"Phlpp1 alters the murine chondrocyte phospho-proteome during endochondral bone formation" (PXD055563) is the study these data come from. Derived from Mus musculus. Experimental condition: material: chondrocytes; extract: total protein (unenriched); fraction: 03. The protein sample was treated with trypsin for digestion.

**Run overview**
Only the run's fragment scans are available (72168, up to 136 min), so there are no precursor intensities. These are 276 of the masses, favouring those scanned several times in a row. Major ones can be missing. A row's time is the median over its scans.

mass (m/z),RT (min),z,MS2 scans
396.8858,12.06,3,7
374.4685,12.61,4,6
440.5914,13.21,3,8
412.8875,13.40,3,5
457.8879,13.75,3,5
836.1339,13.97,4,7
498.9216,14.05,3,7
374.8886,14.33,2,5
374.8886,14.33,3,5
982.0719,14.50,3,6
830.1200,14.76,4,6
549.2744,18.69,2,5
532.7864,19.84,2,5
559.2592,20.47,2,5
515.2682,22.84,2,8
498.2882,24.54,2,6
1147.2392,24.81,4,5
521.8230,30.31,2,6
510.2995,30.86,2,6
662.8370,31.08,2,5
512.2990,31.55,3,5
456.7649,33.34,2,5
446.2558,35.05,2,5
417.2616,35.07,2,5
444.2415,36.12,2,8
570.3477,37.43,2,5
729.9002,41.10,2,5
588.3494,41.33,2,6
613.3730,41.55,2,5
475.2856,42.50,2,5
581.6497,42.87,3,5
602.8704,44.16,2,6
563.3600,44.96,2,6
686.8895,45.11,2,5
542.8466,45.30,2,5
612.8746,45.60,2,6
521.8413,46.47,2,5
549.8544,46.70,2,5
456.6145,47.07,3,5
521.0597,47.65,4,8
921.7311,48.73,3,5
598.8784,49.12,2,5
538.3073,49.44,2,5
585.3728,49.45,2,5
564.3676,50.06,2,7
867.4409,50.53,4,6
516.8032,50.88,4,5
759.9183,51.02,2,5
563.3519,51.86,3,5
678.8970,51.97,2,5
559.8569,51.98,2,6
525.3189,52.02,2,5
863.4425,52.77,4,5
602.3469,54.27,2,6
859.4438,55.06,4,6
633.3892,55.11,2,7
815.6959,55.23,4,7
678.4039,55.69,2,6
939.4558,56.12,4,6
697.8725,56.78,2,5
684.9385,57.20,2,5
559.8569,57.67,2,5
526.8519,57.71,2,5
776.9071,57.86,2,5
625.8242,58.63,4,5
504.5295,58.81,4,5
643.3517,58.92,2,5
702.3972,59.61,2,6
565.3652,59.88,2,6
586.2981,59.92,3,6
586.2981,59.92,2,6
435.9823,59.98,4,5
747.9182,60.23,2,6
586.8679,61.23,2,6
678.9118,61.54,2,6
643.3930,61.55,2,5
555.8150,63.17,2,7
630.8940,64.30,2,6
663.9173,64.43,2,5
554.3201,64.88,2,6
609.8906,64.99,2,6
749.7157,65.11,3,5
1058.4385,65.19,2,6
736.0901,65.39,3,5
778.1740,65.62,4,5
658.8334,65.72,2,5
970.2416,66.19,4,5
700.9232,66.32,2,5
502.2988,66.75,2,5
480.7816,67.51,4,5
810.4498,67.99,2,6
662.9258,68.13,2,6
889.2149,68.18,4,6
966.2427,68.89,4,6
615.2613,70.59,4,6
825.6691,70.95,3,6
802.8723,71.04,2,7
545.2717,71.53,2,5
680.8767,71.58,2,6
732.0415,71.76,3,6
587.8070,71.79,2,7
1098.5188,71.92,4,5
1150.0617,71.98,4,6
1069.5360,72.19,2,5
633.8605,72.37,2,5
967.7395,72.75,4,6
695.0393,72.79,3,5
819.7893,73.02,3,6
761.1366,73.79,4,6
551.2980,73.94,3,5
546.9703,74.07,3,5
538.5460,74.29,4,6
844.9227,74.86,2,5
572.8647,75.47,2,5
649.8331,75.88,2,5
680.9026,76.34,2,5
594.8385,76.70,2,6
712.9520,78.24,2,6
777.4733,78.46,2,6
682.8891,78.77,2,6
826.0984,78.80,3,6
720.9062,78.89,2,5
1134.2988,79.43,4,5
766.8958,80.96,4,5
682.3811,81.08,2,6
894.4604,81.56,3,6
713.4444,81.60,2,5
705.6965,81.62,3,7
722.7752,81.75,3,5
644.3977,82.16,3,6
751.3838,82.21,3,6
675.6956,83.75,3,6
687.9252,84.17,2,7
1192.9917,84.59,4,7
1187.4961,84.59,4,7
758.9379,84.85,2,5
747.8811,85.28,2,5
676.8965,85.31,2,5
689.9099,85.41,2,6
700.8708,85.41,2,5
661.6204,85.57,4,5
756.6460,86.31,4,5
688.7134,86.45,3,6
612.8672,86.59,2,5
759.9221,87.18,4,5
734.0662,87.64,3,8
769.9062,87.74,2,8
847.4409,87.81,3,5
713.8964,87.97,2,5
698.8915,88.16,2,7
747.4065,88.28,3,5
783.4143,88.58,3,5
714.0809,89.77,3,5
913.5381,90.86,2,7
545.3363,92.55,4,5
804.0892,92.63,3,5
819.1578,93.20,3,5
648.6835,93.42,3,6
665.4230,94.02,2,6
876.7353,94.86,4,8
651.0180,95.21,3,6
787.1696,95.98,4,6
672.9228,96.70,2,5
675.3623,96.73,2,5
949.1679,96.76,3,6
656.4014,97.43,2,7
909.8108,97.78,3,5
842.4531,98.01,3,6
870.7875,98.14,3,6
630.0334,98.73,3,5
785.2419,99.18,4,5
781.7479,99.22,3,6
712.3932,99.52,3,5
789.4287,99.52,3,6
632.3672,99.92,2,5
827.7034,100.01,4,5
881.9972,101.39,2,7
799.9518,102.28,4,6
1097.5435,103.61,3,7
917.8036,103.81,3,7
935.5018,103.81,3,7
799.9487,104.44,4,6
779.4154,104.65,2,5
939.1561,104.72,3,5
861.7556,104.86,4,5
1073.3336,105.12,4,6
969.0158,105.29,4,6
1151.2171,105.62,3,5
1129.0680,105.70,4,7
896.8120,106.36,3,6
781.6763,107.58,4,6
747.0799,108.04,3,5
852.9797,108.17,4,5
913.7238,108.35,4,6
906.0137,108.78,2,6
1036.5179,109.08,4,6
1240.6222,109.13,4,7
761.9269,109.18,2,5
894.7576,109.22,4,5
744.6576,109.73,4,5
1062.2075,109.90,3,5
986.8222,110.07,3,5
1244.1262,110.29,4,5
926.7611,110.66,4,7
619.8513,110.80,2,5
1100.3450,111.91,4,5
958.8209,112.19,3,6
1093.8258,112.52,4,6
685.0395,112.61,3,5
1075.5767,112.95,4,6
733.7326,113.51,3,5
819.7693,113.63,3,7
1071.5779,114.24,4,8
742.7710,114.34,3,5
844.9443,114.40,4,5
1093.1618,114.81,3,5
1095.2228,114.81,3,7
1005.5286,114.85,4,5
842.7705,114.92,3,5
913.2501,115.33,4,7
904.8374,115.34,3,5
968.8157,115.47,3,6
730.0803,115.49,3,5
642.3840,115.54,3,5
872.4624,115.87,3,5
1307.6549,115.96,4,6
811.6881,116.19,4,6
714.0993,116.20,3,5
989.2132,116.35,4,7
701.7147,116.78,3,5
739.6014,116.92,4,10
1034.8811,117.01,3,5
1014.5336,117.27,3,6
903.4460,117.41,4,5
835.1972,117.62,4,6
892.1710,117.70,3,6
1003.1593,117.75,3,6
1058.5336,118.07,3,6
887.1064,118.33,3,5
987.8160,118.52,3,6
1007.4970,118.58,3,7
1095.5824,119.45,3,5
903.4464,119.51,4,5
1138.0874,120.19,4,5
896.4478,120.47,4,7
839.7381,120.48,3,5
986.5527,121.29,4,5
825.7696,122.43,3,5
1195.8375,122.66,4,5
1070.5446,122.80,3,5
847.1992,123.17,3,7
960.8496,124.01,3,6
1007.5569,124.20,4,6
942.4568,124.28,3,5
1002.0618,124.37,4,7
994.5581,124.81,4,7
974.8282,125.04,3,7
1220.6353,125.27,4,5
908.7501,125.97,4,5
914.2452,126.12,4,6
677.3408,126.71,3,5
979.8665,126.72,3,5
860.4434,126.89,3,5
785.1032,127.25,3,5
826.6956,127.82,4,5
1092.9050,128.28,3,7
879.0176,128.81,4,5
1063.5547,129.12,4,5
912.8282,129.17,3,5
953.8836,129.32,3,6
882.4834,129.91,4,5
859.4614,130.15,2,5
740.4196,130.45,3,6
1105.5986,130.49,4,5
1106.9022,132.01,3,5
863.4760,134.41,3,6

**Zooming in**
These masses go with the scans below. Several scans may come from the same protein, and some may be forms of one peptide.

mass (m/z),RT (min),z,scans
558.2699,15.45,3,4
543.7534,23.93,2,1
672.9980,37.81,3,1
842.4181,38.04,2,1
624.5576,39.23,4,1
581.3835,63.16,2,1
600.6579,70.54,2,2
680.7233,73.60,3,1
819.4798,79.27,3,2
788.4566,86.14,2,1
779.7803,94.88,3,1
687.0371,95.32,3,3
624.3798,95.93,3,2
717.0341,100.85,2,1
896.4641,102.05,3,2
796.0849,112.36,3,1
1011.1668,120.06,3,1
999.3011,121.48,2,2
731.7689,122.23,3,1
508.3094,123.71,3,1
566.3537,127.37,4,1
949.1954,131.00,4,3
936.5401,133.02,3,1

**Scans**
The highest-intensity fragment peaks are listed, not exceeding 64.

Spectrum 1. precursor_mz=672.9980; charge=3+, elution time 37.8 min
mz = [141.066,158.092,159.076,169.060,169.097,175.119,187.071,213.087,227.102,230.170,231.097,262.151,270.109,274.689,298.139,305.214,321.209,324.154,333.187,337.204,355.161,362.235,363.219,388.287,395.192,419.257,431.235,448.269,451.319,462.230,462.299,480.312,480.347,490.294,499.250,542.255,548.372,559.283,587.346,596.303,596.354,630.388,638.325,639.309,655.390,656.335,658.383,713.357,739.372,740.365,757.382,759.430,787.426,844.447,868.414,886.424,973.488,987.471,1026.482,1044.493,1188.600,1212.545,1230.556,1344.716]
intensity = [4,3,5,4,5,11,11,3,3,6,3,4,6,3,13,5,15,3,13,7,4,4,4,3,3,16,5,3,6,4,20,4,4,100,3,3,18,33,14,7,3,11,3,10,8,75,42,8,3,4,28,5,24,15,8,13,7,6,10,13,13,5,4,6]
Top hit: [TMTpro]-GGAPAEGEGTETPPEASR
How sure: near certain
Marked peaks:
141.066: internal-GT-H2O
158.092: y1-NH3
159.076: internal-GT
169.060: internal-EG-H2O
169.097: internal-AP
175.119: y1
187.071: internal-EG
213.087: internal-TE-H2O
227.102: internal-PE
231.097: internal-TE
262.151: y2
298.139: internal-PAE
305.214: cleaved tag
324.154: internal-PPE
333.187: y3
355.161: internal-PAEG
362.235: b1
395.192: internal-PPEA
419.257: b2
462.230: y4
462.299: a3
490.294: b3
542.255: y5-NH3
559.283: y5
587.346: b4
630.388: a5
638.325: y6-H2O
639.309: y6-NH3
656.335: y6
658.383: b5
739.372: y7-H2O
757.382: y7
759.430: a6
787.426: b6
844.447: b7
868.414: y8-H2O
886.424: y8
973.488: b8
987.471: y9
1026.482: y10-H2O
1044.493: y10
1212.545: y12-H2O
1230.556: y12

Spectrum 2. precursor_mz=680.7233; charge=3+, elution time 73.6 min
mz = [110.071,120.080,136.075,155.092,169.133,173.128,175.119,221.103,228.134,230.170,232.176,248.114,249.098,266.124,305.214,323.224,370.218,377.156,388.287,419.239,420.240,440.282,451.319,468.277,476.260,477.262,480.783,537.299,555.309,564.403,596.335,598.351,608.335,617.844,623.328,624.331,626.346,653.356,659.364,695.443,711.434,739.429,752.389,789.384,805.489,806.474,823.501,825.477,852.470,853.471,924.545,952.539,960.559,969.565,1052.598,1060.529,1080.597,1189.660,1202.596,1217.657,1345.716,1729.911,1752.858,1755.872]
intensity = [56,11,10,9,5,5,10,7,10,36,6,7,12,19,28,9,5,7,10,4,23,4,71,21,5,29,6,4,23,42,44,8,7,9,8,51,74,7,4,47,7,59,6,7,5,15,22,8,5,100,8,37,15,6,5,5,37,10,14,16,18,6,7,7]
Top hit: [TMTpro]-YSALNVQHQMLK[TMTpro]
How sure: near certain
Marked peaks:
110.071: immonium H
136.075: immonium Y
228.134: internal-LN
266.124: internal-QH
305.214: cleaved tag
440.282: a1
451.319: y1
468.277: b1
480.783: y5²⁺
537.299: b2-H2O
555.309: b2
564.403: y2
598.351: a3
608.335: b3-H2O
626.346: b3
695.443: y3
711.434: a4
739.429: b4
805.489: y4-H2O
806.474: y4-NH3
823.501: y4
825.477: a5
853.471: b5
924.545: a6
952.539: b6
960.559: y5
1052.598: a7
1080.597: b7
1189.660: a8
1217.657: b8
1345.716: b9

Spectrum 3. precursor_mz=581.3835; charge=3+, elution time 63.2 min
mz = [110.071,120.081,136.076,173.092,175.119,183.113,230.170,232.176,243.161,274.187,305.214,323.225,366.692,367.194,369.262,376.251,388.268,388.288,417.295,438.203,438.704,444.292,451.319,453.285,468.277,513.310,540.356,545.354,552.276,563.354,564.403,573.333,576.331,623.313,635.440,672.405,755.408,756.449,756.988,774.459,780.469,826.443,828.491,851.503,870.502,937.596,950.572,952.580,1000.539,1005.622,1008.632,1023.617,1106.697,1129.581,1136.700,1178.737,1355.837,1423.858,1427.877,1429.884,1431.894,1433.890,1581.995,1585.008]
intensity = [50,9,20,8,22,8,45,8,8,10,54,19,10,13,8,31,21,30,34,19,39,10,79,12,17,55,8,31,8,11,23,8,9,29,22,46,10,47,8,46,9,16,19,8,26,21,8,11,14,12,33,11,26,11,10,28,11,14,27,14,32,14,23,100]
Top hit: [TMTpro]-K[TMTpro]AEAVALK[TMTpro]
How sure: near certain
Marked peaks:
305.214: cleaved tag
369.262: b1²⁺
451.319: y1
545.354: b5-H2O²⁺
564.403: y2
635.440: y3
937.596: b3
1005.622: y7
1008.632: b4
1178.737: b6

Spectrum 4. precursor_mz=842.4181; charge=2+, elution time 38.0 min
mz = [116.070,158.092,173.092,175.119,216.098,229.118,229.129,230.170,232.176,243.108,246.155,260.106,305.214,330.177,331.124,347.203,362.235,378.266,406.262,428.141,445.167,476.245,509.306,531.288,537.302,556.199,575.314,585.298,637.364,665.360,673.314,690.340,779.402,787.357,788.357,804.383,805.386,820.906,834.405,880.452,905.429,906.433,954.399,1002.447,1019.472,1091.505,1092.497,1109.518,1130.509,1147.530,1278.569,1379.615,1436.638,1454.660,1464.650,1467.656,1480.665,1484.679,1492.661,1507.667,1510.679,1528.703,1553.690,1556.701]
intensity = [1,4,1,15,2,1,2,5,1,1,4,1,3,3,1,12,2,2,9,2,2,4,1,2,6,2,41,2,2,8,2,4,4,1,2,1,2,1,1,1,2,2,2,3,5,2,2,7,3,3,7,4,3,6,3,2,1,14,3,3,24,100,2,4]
Top hit: [TMTpro]-TMQNTNDVETAR
How sure: near certain
Marked peaks:
158.092: y1-NH3
173.092: internal-TA
175.119: y1
216.098: internal-NT
229.118: internal-VE
229.129: y2-NH3
243.108: internal-QN
246.155: y2
260.106: internal-MQ
305.214: cleaved tag
330.177: y3-NH3
331.124: internal-TND
347.203: y3
378.266: a1
406.262: b1
445.167: internal-NTND
476.245: y4
509.306: a2
537.302: b2
575.314: y5
637.364: a3
665.360: b3
673.314: y6-NH3
690.340: y6
779.402: b4
787.357: y7-NH3
804.383: y7
880.452: b5
905.429: y8
906.433: y8+i
1002.447: y9-NH3
1019.472: y9
1091.505: b7-H2O
1092.497: b7-NH3
1109.518: b7
1130.509: y10-NH3
1147.530: y10
1278.569: y11

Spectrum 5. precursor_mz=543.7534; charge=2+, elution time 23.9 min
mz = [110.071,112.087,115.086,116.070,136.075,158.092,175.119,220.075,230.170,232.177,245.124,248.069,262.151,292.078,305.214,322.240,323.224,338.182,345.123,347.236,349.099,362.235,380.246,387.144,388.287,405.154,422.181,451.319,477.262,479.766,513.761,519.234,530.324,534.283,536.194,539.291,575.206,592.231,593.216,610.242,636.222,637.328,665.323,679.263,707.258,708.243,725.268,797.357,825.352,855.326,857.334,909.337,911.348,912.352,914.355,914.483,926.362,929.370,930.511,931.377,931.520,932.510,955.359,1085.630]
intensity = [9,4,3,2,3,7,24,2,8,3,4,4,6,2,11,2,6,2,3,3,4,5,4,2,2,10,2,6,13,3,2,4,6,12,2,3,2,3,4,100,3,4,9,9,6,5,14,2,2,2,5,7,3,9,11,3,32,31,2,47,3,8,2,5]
Top hit: [TMTpro]-GN[Deamidated]GMC[Carbamidomethyl]SR
How sure: near certain
Marked peaks:
112.087: immonium R-NH3
158.092: y1-NH3
175.119: y1
220.075: internal-C[Carbamidomethyl]S-CO
245.124: y2-NH3
248.069: internal-C[Carbamidomethyl]S
262.151: y2
292.078: internal-MC[Carbamidomethyl]
305.214: cleaved tag
349.099: internal-GMC[Carbamidomethyl]
362.235: b1
405.154: y3-NH3
422.181: y3
477.262: b2
534.283: b3
536.194: y4-NH3
592.231: y5-H2O
593.216: y5-NH3
610.242: y5
637.328: a4
665.323: b4
707.258: y6-H2O
708.243: y6-NH3
725.268: y6
797.357: a5
825.352: b5

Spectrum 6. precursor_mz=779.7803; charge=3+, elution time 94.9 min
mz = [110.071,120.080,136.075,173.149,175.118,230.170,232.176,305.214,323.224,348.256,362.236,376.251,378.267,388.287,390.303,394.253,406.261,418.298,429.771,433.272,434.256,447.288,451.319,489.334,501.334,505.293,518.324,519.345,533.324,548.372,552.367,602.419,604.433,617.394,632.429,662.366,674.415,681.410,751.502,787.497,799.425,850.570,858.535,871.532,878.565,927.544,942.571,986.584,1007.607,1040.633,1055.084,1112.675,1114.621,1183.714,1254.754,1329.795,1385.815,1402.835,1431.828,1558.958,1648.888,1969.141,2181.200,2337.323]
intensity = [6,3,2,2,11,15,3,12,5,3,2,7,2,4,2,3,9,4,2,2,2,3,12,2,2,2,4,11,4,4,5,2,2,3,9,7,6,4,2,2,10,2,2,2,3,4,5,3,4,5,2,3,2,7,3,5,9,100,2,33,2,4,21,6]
Top hit: [TMTpro]-LDEEK[TMTpro]ENLTQQLLR
How sure: very likely
Marked peaks:
175.118: y1
305.214: cleaved tag
390.303: a1
418.298: b1
533.324: b2
662.366: b3
871.532: y7
1114.621: y9
2337.323: precursor

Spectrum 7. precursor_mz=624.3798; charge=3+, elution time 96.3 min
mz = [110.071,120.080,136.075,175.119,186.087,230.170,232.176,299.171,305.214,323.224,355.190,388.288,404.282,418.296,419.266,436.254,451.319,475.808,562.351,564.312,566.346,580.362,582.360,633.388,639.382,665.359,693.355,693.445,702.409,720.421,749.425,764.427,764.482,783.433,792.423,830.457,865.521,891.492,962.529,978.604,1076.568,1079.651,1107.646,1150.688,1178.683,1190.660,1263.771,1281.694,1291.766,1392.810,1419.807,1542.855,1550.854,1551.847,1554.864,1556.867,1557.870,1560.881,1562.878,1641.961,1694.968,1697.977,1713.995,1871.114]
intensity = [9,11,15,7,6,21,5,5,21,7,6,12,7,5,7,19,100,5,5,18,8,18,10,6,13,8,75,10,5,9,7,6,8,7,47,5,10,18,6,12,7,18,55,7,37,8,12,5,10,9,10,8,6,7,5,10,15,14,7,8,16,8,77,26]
Top hit: [TMTpro]-RFGTVLEALEK[TMTpro]
How sure: near certain
Marked peaks:
120.080: immonium F
305.214: cleaved tag
451.319: y1
562.351: y2-H2O
580.362: y2
693.445: y3
749.425: b4-NH3
764.482: y4
865.521: b5
978.604: b6
1079.651: a7
1107.646: b7
1150.688: a8
1178.683: b8
1263.771: a9
1291.766: b9
1392.810: y10-H2O
1871.114: precursor
Probable second peptide in the scan: [TMTpro]-MQEVVANLQYDDGSGMK[TMTpro] (4+), giving b2 564.312, y2 582.360, y3 639.382, b3 693.355, y5 783.433, b4 792.423, b5 891.492, b6 962.529, b7 1076.568

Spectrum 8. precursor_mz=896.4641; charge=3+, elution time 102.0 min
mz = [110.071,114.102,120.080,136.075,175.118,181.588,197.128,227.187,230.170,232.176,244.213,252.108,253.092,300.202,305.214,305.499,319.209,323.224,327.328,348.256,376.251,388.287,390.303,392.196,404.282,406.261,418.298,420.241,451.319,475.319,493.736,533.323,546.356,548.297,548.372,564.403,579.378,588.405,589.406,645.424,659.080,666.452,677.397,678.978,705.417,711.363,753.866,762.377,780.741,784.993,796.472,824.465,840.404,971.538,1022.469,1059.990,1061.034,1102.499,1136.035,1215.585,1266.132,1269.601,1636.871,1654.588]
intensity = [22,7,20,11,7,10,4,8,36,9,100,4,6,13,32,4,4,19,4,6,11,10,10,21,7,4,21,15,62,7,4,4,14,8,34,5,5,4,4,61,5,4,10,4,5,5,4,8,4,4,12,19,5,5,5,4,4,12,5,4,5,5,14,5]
Top hit: [TMTpro]-LQMFFANNHDQEFDPPK[TMTpro] isolated at M+1
How sure: likely
Other possibilities: [TMTpro]-LQMFFANN[Deamidated]HDQEFDPPK[TMTpro] (long shot); [TMTpro]-LQMFFAN[Deamidated]NHDQEFDPPK[TMTpro] (long shot)
Either deamidation, or the instrument picked a heavier isotope.
Marked peaks for the leading candidate:
110.071: immonium H
120.080: immonium F
305.214: cleaved tag
390.303: a1
418.298: b1
451.319: y1
546.356: b2
548.372: y2
645.424: y3
677.397: b3
796.472: a4
824.465: b4
971.538: b5

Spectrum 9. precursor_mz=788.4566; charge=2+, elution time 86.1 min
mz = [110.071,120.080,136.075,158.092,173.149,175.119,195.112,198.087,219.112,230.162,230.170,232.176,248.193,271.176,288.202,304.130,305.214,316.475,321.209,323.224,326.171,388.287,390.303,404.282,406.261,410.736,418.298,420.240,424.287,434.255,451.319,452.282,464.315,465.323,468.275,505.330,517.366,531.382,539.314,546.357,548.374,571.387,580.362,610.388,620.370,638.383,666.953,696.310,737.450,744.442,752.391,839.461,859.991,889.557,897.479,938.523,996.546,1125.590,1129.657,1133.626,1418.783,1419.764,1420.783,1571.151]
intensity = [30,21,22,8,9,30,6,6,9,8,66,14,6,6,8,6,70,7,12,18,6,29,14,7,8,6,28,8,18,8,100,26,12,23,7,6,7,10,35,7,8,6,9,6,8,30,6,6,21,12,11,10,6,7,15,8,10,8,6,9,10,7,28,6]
Top hit: [TMTpro]-FSVVC[Carbamidomethyl]VEK[TMTpro]
How sure: near certain
Marked peaks:
120.080: immonium F
305.214: cleaved tag
424.287: a1
451.319: y1
452.282: b1
539.314: b2
580.362: y2
610.388: a3
620.370: b3-H2O
638.383: b3
737.450: b4
839.461: y4
897.479: b5
938.523: y5
996.546: b6
1125.590: b7

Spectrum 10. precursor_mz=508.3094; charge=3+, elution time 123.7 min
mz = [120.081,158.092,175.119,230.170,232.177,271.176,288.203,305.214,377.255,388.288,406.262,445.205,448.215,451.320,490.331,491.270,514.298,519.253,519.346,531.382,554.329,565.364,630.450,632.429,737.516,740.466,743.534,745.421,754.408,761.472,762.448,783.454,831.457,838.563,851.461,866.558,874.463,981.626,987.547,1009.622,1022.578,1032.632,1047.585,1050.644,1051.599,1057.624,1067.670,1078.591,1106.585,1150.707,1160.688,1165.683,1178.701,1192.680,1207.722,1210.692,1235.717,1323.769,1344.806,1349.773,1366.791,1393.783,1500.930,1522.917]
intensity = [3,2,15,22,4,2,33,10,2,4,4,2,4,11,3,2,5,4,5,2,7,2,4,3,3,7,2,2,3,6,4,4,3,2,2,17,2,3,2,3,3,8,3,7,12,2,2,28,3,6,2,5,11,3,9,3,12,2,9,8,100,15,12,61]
Top hit: [TMTpro]-TLLELIPELR with a sodium ion in place of a proton (+21.982 Da) (unlocalised)
How sure: very likely
Marked peaks:
158.092: y1-NH3
175.119: y1
271.176: y2-NH3
288.203: y2
305.214: cleaved tag
406.262: b1
514.298: y4
519.346: b2
632.429: b3
740.466: y6
783.454: b4
874.463: y7-NH3
981.626: a6
987.547: y8-NH3
1009.622: b6
1207.722: a8
1235.717: b8
1522.917: precursor

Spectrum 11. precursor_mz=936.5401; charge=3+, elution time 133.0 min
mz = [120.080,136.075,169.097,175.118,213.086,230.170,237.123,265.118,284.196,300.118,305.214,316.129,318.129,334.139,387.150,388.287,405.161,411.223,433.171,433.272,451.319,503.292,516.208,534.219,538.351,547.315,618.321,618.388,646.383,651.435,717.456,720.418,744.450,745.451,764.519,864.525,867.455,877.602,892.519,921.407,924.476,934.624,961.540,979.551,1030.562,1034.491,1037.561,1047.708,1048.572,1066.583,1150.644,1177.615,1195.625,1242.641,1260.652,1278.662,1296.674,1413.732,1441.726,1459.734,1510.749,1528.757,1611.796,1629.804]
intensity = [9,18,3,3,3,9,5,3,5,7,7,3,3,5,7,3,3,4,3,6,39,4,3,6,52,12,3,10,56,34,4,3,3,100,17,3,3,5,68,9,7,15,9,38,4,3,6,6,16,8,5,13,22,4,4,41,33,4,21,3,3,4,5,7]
Top hit: [TMTpro]-QNVVFSSETYSTLIGLLLSK[TMTpro]
How sure: near certain
Marked peaks:
120.080: immonium F
136.075: immonium Y
237.123: internal-TY-CO
265.118: internal-TY
284.196: internal-LIG
300.118: internal-SET-H2O
305.214: cleaved tag
318.129: internal-SET
405.161: internal-SSET
433.272: b1
451.319: y1
538.351: y2
547.315: b2
618.388: a3
646.383: b3
651.435: y3
717.456: a4
745.451: b4
764.519: y4
864.525: a5
877.602: y5
892.519: b5
934.624: y6
961.540: b6-H2O
979.551: b6
1047.708: y7
1048.572: b7-H2O
1066.583: b7
1177.615: b8-H2O
1195.625: b8
1278.662: b9-H2O
1296.674: b9
1441.726: b10-H2O
1459.734: b10
1528.757: b11-H2O
1629.804: b12-H2O

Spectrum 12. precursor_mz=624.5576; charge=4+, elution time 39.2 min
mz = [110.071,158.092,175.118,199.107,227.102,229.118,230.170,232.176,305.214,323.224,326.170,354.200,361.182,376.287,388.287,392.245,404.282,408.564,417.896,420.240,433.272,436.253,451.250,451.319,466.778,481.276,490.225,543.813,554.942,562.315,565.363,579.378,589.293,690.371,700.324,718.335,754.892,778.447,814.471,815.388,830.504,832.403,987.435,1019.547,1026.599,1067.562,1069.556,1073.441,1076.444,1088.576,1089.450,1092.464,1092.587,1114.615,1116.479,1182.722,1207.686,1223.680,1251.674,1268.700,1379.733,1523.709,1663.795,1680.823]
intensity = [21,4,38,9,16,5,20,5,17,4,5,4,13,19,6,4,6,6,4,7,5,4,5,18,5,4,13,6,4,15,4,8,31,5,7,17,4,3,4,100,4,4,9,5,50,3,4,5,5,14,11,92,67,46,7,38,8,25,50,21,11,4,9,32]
Top hit: [TMTpro]-QELREPGHQEGDPEVEADR
How sure: near certain
Marked peaks:
110.071: immonium H
158.092: y1-NH3
175.118: y1
199.107: internal-EP-CO
227.102: internal-EP
229.118: internal-EV
305.214: cleaved tag
326.170: internal-PEV
361.182: y3
417.896: b8³⁺
433.272: b1
490.225: y4
562.315: b2
589.293: y5
690.371: b9²⁺
700.324: y6-H2O
718.335: y6
754.892: b10²⁺
814.471: b4-NH3
815.388: y7
832.403: b12-NH3²⁺
987.435: y9
1114.615: b7
1116.479: y10
1223.680: a8
1251.674: b8
1379.733: b9
1663.795: b12-NH3
1680.823: b12

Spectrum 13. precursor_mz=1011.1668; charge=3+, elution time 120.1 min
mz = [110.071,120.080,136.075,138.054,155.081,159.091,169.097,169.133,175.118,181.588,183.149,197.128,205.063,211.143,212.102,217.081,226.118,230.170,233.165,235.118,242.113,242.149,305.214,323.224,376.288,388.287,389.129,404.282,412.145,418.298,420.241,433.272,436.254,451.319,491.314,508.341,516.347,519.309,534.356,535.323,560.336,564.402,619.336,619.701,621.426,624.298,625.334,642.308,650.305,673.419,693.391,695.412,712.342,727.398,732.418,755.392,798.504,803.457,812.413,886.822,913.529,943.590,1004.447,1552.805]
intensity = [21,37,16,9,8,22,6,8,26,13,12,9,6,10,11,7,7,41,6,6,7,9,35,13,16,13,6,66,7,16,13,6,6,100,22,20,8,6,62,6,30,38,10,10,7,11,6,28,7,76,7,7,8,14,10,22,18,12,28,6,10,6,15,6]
Top hit: [TMTpro]-VSC[Trioxidation]LGVTDDGM[Oxidation]AVATGSWDSFLK[TMTpro]
How sure: long shot
Other possibilities: [TMTpro]-VSC[Trioxidation]LGVTDDGMAVATGSW[Oxidation]DSFLK[TMTpro] (long shot)
The doubt is over which residue is modified.
Marked peaks for the leading candidate:
120.080: immonium F
159.091: immonium W
242.149: internal-AVA
305.214: cleaved tag
376.288: a1
389.129: internal-TDDG
404.282: b1
451.319: y1
491.314: b2
564.402: y2
624.298: b3-H2O
642.308: b3
727.398: a4
755.392: b4
798.504: y4
812.413: b5
913.529: y5

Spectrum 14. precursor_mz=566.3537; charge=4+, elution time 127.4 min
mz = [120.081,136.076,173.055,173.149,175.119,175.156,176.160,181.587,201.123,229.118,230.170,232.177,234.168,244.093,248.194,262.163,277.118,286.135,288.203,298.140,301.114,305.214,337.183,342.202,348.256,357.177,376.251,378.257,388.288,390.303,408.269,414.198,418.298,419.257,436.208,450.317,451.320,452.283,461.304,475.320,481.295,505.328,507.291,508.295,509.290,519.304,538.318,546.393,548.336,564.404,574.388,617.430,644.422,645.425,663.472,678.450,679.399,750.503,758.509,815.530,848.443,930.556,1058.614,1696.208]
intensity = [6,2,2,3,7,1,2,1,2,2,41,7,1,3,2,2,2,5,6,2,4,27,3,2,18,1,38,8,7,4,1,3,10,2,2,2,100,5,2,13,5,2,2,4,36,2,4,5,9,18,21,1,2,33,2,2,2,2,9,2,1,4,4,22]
Top hit: [TMTpro]-IGVAIGDQILDLSVIK[TMTpro]
How sure: near certain
Marked peaks:
173.055: internal-GD
201.123: internal-LS
229.118: internal-LD
244.093: internal-DQ
301.114: internal-GDQ
305.214: cleaved tag
342.202: internal-ILD
357.177: internal-DQI
390.303: a1
414.198: internal-IGDQ
418.298: b1
451.320: y1
475.320: b2
481.295: y6-NH3²⁺
546.393: a3
564.404: y2
574.388: b3
617.430: a4
645.425: b4
663.472: y3
750.503: y4
758.509: b5
815.530: b6
930.556: b7
1058.614: b8

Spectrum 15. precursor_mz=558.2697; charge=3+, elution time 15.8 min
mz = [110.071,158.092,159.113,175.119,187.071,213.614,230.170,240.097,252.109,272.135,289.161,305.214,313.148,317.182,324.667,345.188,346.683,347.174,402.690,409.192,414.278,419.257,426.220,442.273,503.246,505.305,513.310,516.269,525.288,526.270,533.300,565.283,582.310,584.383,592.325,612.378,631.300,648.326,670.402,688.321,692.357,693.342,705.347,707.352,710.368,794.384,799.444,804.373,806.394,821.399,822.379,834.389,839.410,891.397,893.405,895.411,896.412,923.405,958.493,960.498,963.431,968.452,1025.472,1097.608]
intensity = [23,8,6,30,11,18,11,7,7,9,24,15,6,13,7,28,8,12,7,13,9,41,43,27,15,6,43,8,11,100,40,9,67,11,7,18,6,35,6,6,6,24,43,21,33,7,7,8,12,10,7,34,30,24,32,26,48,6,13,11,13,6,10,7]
Top hit: [TMTpro]-NNDGEEQGVHNR
How sure: near certain
Marked peaks:
110.071: immonium H
158.092: y1-NH3
175.119: y1
187.071: internal-GE
213.614: y3²⁺
252.109: internal-HN
272.135: y2-NH3
289.161: y2
305.214: cleaved tag
347.174: y6-NH3²⁺
409.192: y3-NH3
419.257: b1
426.220: y3
505.305: a2
516.269: b2-NH3
525.288: y4
533.300: b2
565.283: y5-NH3
582.310: y5
631.300: b3-NH3
648.326: b3
688.321: b4-NH3
693.342: y6-NH3
705.347: b4
710.368: y6
806.394: a5
821.399: y7-H2O
822.379: y7-NH3
834.389: b5
839.410: y7
963.431: b6
968.452: y8
1025.472: y9

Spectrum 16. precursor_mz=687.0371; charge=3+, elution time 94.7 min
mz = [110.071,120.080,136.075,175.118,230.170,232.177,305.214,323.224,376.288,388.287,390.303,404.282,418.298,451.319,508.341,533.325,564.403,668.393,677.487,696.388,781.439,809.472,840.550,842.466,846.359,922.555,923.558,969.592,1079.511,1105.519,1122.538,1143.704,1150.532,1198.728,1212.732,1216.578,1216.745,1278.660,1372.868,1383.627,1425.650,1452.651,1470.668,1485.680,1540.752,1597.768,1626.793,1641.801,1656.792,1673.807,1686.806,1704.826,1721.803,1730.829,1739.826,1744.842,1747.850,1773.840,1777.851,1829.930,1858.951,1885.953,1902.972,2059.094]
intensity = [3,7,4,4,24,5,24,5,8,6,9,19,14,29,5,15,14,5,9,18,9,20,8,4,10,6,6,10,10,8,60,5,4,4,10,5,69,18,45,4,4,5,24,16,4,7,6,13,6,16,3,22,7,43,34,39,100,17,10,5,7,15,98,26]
Top hit: no peptide assigned

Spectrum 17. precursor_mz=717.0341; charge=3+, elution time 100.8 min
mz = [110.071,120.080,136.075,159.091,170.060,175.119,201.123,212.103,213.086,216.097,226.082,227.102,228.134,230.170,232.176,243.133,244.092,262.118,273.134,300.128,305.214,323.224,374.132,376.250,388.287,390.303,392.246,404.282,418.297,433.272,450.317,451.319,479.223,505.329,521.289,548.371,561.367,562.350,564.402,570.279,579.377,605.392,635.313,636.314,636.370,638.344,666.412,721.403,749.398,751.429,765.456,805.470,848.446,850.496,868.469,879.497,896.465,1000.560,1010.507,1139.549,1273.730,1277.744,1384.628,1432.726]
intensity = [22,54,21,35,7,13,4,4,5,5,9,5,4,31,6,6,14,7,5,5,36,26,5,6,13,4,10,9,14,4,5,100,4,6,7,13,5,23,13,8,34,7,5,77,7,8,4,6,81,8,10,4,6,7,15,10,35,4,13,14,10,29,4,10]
Top hit: [TMTpro]-SEDLFNEMNWQK[TMTpro]
How sure: near certain
Marked peaks:
120.080: immonium F
159.091: immonium W
216.097: internal-NE-CO
226.082: internal-NE-H2O
244.092: internal-NE
262.118: internal-FN
305.214: cleaved tag
392.246: b1
451.319: y1
521.289: b2
561.367: y2-H2O
562.350: y2-NH3
579.377: y2
636.314: b3
721.403: a4
749.398: b4
765.456: y3
868.469: a5
879.497: y4
896.465: b5
1010.507: b6
1139.549: b7
1384.628: b9

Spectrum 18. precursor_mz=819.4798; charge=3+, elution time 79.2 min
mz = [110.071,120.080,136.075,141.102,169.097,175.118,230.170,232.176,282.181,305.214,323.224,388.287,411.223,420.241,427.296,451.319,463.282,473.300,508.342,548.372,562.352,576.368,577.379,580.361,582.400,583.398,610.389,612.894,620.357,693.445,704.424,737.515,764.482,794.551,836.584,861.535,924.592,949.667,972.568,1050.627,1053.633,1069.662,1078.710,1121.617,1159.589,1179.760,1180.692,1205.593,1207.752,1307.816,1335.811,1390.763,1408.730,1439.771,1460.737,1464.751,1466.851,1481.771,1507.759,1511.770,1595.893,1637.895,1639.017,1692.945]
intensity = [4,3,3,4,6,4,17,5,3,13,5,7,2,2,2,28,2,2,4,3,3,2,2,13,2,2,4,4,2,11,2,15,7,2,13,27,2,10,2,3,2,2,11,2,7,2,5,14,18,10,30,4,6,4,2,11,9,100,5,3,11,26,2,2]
Top hit: [TMTpro]-K[TMTpro]VIEEQMEPALEK[TMTpro]
How sure: near certain
Marked peaks:
141.102: internal-PA-CO
169.097: internal-PA
282.181: internal-PAL
305.214: cleaved tag
411.223: internal-EPAL
451.319: y1
562.352: y2-H2O
580.361: y2
693.445: y3
737.515: b1
764.482: y4
836.584: b2
861.535: y5
949.667: b3
972.568: y6-H2O
1078.710: b4
1121.617: y7
1179.760: a5
1207.752: b5
1307.816: a6
1335.811: b6
1466.851: b7
1507.759: y10
1595.893: b8
1692.945: b9

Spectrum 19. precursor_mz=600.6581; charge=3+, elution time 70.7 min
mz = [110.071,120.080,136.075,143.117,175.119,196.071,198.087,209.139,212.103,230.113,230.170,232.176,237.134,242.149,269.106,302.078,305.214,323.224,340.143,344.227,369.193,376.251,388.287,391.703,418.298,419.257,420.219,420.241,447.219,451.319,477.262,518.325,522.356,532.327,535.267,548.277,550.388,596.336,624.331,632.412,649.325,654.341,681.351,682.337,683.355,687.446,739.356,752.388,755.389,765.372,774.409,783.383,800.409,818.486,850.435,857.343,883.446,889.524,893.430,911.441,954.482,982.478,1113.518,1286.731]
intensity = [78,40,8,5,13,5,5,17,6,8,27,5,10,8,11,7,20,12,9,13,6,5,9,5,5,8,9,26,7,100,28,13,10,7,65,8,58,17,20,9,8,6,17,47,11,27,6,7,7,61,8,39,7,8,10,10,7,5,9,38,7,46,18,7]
Top hit: [TMTpro]-DDFTQAMHVK[TMTpro]
How sure: near certain
Marked peaks:
110.071: immonium H
120.080: immonium F
209.139: internal-HV-CO
212.103: internal-TQ-H2O
230.113: internal-TQ
237.134: internal-HV
269.106: internal-MH
305.214: cleaved tag
340.143: internal-AMH
344.227: y3²⁺
420.241: b1
451.319: y1
535.267: b2
550.388: y2
654.341: a3
682.337: b3
687.446: y3
755.389: a4
765.372: b4-H2O
783.383: b4
818.486: y4
883.446: a5
889.524: y5
893.430: b5-H2O
911.441: b5
954.482: a6
982.478: b6
1113.518: b7

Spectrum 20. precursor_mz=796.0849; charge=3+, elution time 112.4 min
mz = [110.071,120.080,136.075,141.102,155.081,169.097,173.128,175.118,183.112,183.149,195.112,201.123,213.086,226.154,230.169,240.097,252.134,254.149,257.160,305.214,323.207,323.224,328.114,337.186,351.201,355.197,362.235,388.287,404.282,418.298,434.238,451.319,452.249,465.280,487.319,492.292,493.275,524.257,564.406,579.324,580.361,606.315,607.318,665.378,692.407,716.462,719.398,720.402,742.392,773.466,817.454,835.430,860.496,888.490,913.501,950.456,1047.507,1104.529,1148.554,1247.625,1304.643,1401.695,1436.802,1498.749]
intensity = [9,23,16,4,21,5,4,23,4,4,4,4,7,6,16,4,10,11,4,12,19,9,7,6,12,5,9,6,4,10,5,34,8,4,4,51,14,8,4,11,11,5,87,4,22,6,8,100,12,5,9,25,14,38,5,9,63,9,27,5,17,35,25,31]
Top hit: [TMTpro]-GMNLPAPPGVTPDDLDAFVR
How sure: near certain
Marked peaks:
120.080: immonium F
141.102: internal-PA-CO
155.081: internal-PG
169.097: internal-PA
173.128: internal-VT-CO
175.118: y1
183.112: internal-VT-H2O
195.112: internal-PP
201.123: internal-VT
213.086: internal-PD
252.134: internal-PPG
254.149: internal-PGV
257.160: y2-NH3
305.214: cleaved tag
328.114: internal-PDD
351.201: internal-PPGV
355.197: internal-PGVT
362.235: b1
452.249: internal-PPGVT
465.280: a2
492.292: y4
493.275: b2
524.257: y9²⁺
579.324: a3
607.318: b3
692.407: a4
720.402: b4
817.454: b5
835.430: y7
860.496: a6
888.490: b6
950.456: y8
1047.507: y9
1148.554: y10
1247.625: y11
1304.643: y12
1401.695: y13
1498.749: y14

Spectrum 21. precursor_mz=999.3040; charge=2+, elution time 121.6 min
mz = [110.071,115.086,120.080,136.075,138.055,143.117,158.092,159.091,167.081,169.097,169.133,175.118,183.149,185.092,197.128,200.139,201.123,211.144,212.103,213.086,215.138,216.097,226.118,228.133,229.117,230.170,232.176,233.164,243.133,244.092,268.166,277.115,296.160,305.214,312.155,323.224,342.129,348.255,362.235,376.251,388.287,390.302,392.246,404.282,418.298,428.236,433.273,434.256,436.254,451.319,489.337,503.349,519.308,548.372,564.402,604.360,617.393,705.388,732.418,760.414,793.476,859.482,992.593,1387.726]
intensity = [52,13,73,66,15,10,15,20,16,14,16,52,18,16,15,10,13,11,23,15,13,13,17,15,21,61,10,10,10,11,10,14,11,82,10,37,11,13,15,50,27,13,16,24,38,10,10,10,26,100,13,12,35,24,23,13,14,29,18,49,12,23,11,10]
Top hit: not identified

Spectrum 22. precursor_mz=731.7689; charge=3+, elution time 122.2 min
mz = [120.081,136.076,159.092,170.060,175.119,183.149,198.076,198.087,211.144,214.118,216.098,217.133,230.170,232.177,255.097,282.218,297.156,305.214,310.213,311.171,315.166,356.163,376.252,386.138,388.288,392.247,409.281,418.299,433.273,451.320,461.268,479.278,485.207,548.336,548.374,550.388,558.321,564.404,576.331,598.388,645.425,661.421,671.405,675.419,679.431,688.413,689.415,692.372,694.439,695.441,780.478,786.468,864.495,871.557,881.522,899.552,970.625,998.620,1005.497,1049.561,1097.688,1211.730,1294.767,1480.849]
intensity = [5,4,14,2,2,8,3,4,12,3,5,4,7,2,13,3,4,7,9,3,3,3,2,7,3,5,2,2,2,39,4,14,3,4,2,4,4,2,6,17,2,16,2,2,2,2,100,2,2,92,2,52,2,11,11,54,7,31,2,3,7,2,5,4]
Top hit: [TMTpro]-SSPLPLVVNTWPFK[TMTpro]
How sure: near certain
Marked peaks:
120.081: immonium F
159.092: immonium W
183.149: internal-PL-CO
198.087: internal-NT-H2O
211.144: internal-PL
214.118: internal-VN
216.098: internal-NT
297.156: internal-VNT-H2O
305.214: cleaved tag
310.213: internal-PLV
315.166: internal-VNT
392.247: b1
409.281: internal-PLVV
451.320: y1
461.268: b2-H2O
479.278: b2
548.336: a3
558.321: b3-H2O
576.331: b3
598.388: y2
661.421: a4
671.405: b4-H2O
689.415: b4
695.441: y3
786.468: b5
864.495: y4-NH3
871.557: a6
881.522: y4
899.552: b6
970.625: a7
998.620: b7
1097.688: b8
1211.730: b9
1480.849: b11-H2O

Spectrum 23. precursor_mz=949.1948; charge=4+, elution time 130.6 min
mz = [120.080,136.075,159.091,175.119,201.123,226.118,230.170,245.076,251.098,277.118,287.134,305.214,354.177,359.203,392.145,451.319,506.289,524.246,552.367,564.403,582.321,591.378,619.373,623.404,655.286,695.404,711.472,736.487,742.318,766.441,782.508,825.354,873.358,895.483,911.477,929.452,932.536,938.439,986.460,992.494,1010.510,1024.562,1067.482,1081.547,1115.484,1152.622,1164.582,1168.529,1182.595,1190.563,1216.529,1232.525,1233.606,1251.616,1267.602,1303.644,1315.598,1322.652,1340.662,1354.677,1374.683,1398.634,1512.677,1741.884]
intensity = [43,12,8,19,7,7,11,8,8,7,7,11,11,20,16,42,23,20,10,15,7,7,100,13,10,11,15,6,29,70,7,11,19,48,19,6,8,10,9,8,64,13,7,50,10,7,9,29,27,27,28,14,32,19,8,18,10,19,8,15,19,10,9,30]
Top hit: [TMTpro]-SNLFEDATSALVTGQSYENM[Oxidation]VTEIMSMGYER
How sure: near certain
Marked peaks:
120.080: immonium F
136.075: immonium Y
175.119: y1
201.123: internal-VT
245.076: internal-ED
277.118: internal-FE
287.134: y2-NH3
305.214: cleaved tag
392.145: internal-FED
506.289: b2
524.246: y4
591.378: a3
619.373: b3
655.286: y5
742.318: y6
766.441: b4
873.358: y7
895.483: b5
992.494: b6-H2O
1010.510: b6
1081.547: b7
1115.484: y9
1164.582: b8-H2O
1182.595: b8
1216.529: y10
1251.616: b9-H2O
1315.598: y11
1322.652: b10-H2O
1340.662: b10
1398.634: y12-CH4SO
1512.677: y13-CH4SO
Probable second peptide in the scan: [TMTpro]-GTSTYDGFGLAWAISDYIATK[TMTpro] (3+), giving y1 451.319, y2 552.367, y3 623.404, y4 736.487, b6 929.452, b9 1190.563, b10 1303.644, b11 1374.683

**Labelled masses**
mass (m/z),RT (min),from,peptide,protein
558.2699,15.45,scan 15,[TMTpro]-NNDGEEQGVHNR,Golim4
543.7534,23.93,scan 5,[TMTpro]-GN[Deamidated]GMC[Carbamidomethyl]SR,Golim4
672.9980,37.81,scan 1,[TMTpro]-GGAPAEGEGTETPPEASR,Dnmt3a
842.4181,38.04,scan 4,[TMTpro]-TMQNTNDVETAR,Ctnnb1
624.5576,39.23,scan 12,[TMTpro]-QELREPGHQEGDPEVEADR,Golim4
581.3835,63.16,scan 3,[TMTpro]-K[TMTpro]AEAVALK[TMTpro],Golim4
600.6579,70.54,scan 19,[TMTpro]-DDFTQAMHVK[TMTpro],Lrpprc
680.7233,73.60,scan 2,[TMTpro]-YSALNVQHQMLK[TMTpro],Golim4
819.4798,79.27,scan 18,[TMTpro]-K[TMTpro]VIEEQMEPALEK[TMTpro],Lrpprc
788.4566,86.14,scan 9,[TMTpro]-FSVVC[Carbamidomethyl]VEK[TMTpro],Dnmt3a
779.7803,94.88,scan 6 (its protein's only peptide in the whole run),[TMTpro]-LDEEK[TMTpro]ENLTQQLLR,Phldb2 (rests on one peptide)
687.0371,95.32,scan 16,no label,-
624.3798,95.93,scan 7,[TMTpro]-RFGTVLEALEK[TMTpro],Cc2d1b
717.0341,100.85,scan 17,[TMTpro]-SEDLFNEMNWQK[TMTpro],Itpr1
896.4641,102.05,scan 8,[TMTpro]-LQMFFANNHDQEFDPPK[TMTpro] isolated at M+1 (uncertain),Dnmt3a
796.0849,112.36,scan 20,[TMTpro]-GMNLPAPPGVTPDDLDAFVR,Cc2d1b
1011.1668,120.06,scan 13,[TMTpro]-VSC[Trioxidation]LGVTDDGM[Oxidation]AVATGSWDSFLK[TMTpro] (only a guess),"Gnb1 (or a close relative), if the peptide is right"
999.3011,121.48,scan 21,no label,-
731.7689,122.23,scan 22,[TMTpro]-SSPLPLVVNTWPFK[TMTpro],Aga
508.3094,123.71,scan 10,[TMTpro]-TLLELIPELR with a sodium ion in place of a proton (+21.982 Da) (unlocalised),Lrpprc
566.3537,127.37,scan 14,[TMTpro]-IGVAIGDQILDLSVIK[TMTpro],Fah
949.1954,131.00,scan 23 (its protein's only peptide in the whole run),[TMTpro]-SNLFEDATSALVTGQSYENM[Oxidation]VTEIMSMGYER,Rad23b (rests on one peptide)
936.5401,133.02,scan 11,[TMTpro]-QNVVFSSETYSTLIGLLLSK[TMTpro],Lrpprc

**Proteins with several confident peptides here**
- Scans 1, 8 and 9: 3 peptides of DNA (cytosine-5)-methyltransferase 3A (Dnmt3a, O88508). These scans cover residues 109-126, 332-339 and 601-617 of its 908 residues.
- Scans 2, 3, 5, 12 and 15: 5 peptides of Golgi integral membrane protein 4 (Golim4, Q8BXA1). These scans cover residues 2-8, 42-49, 111-122, 487-505 and 612-623 of its 655 residues.
- Scans 7 and 20: 2 peptides of Coiled-coil and C2 domain-containing protein 1B (Cc2d1b, Q8BRN9). These scans cover residues 312-322 and 698-717 of its 848 residues.
- Scans 10, 11, 18 and 19: 4 peptides of Leucine-rich PPR motif-containing protein, mitochondrial (Lrpprc, Q6PB66). These scans cover residues 1060-1089, 1222-1234 and 1304-1313 of its 1392 residues.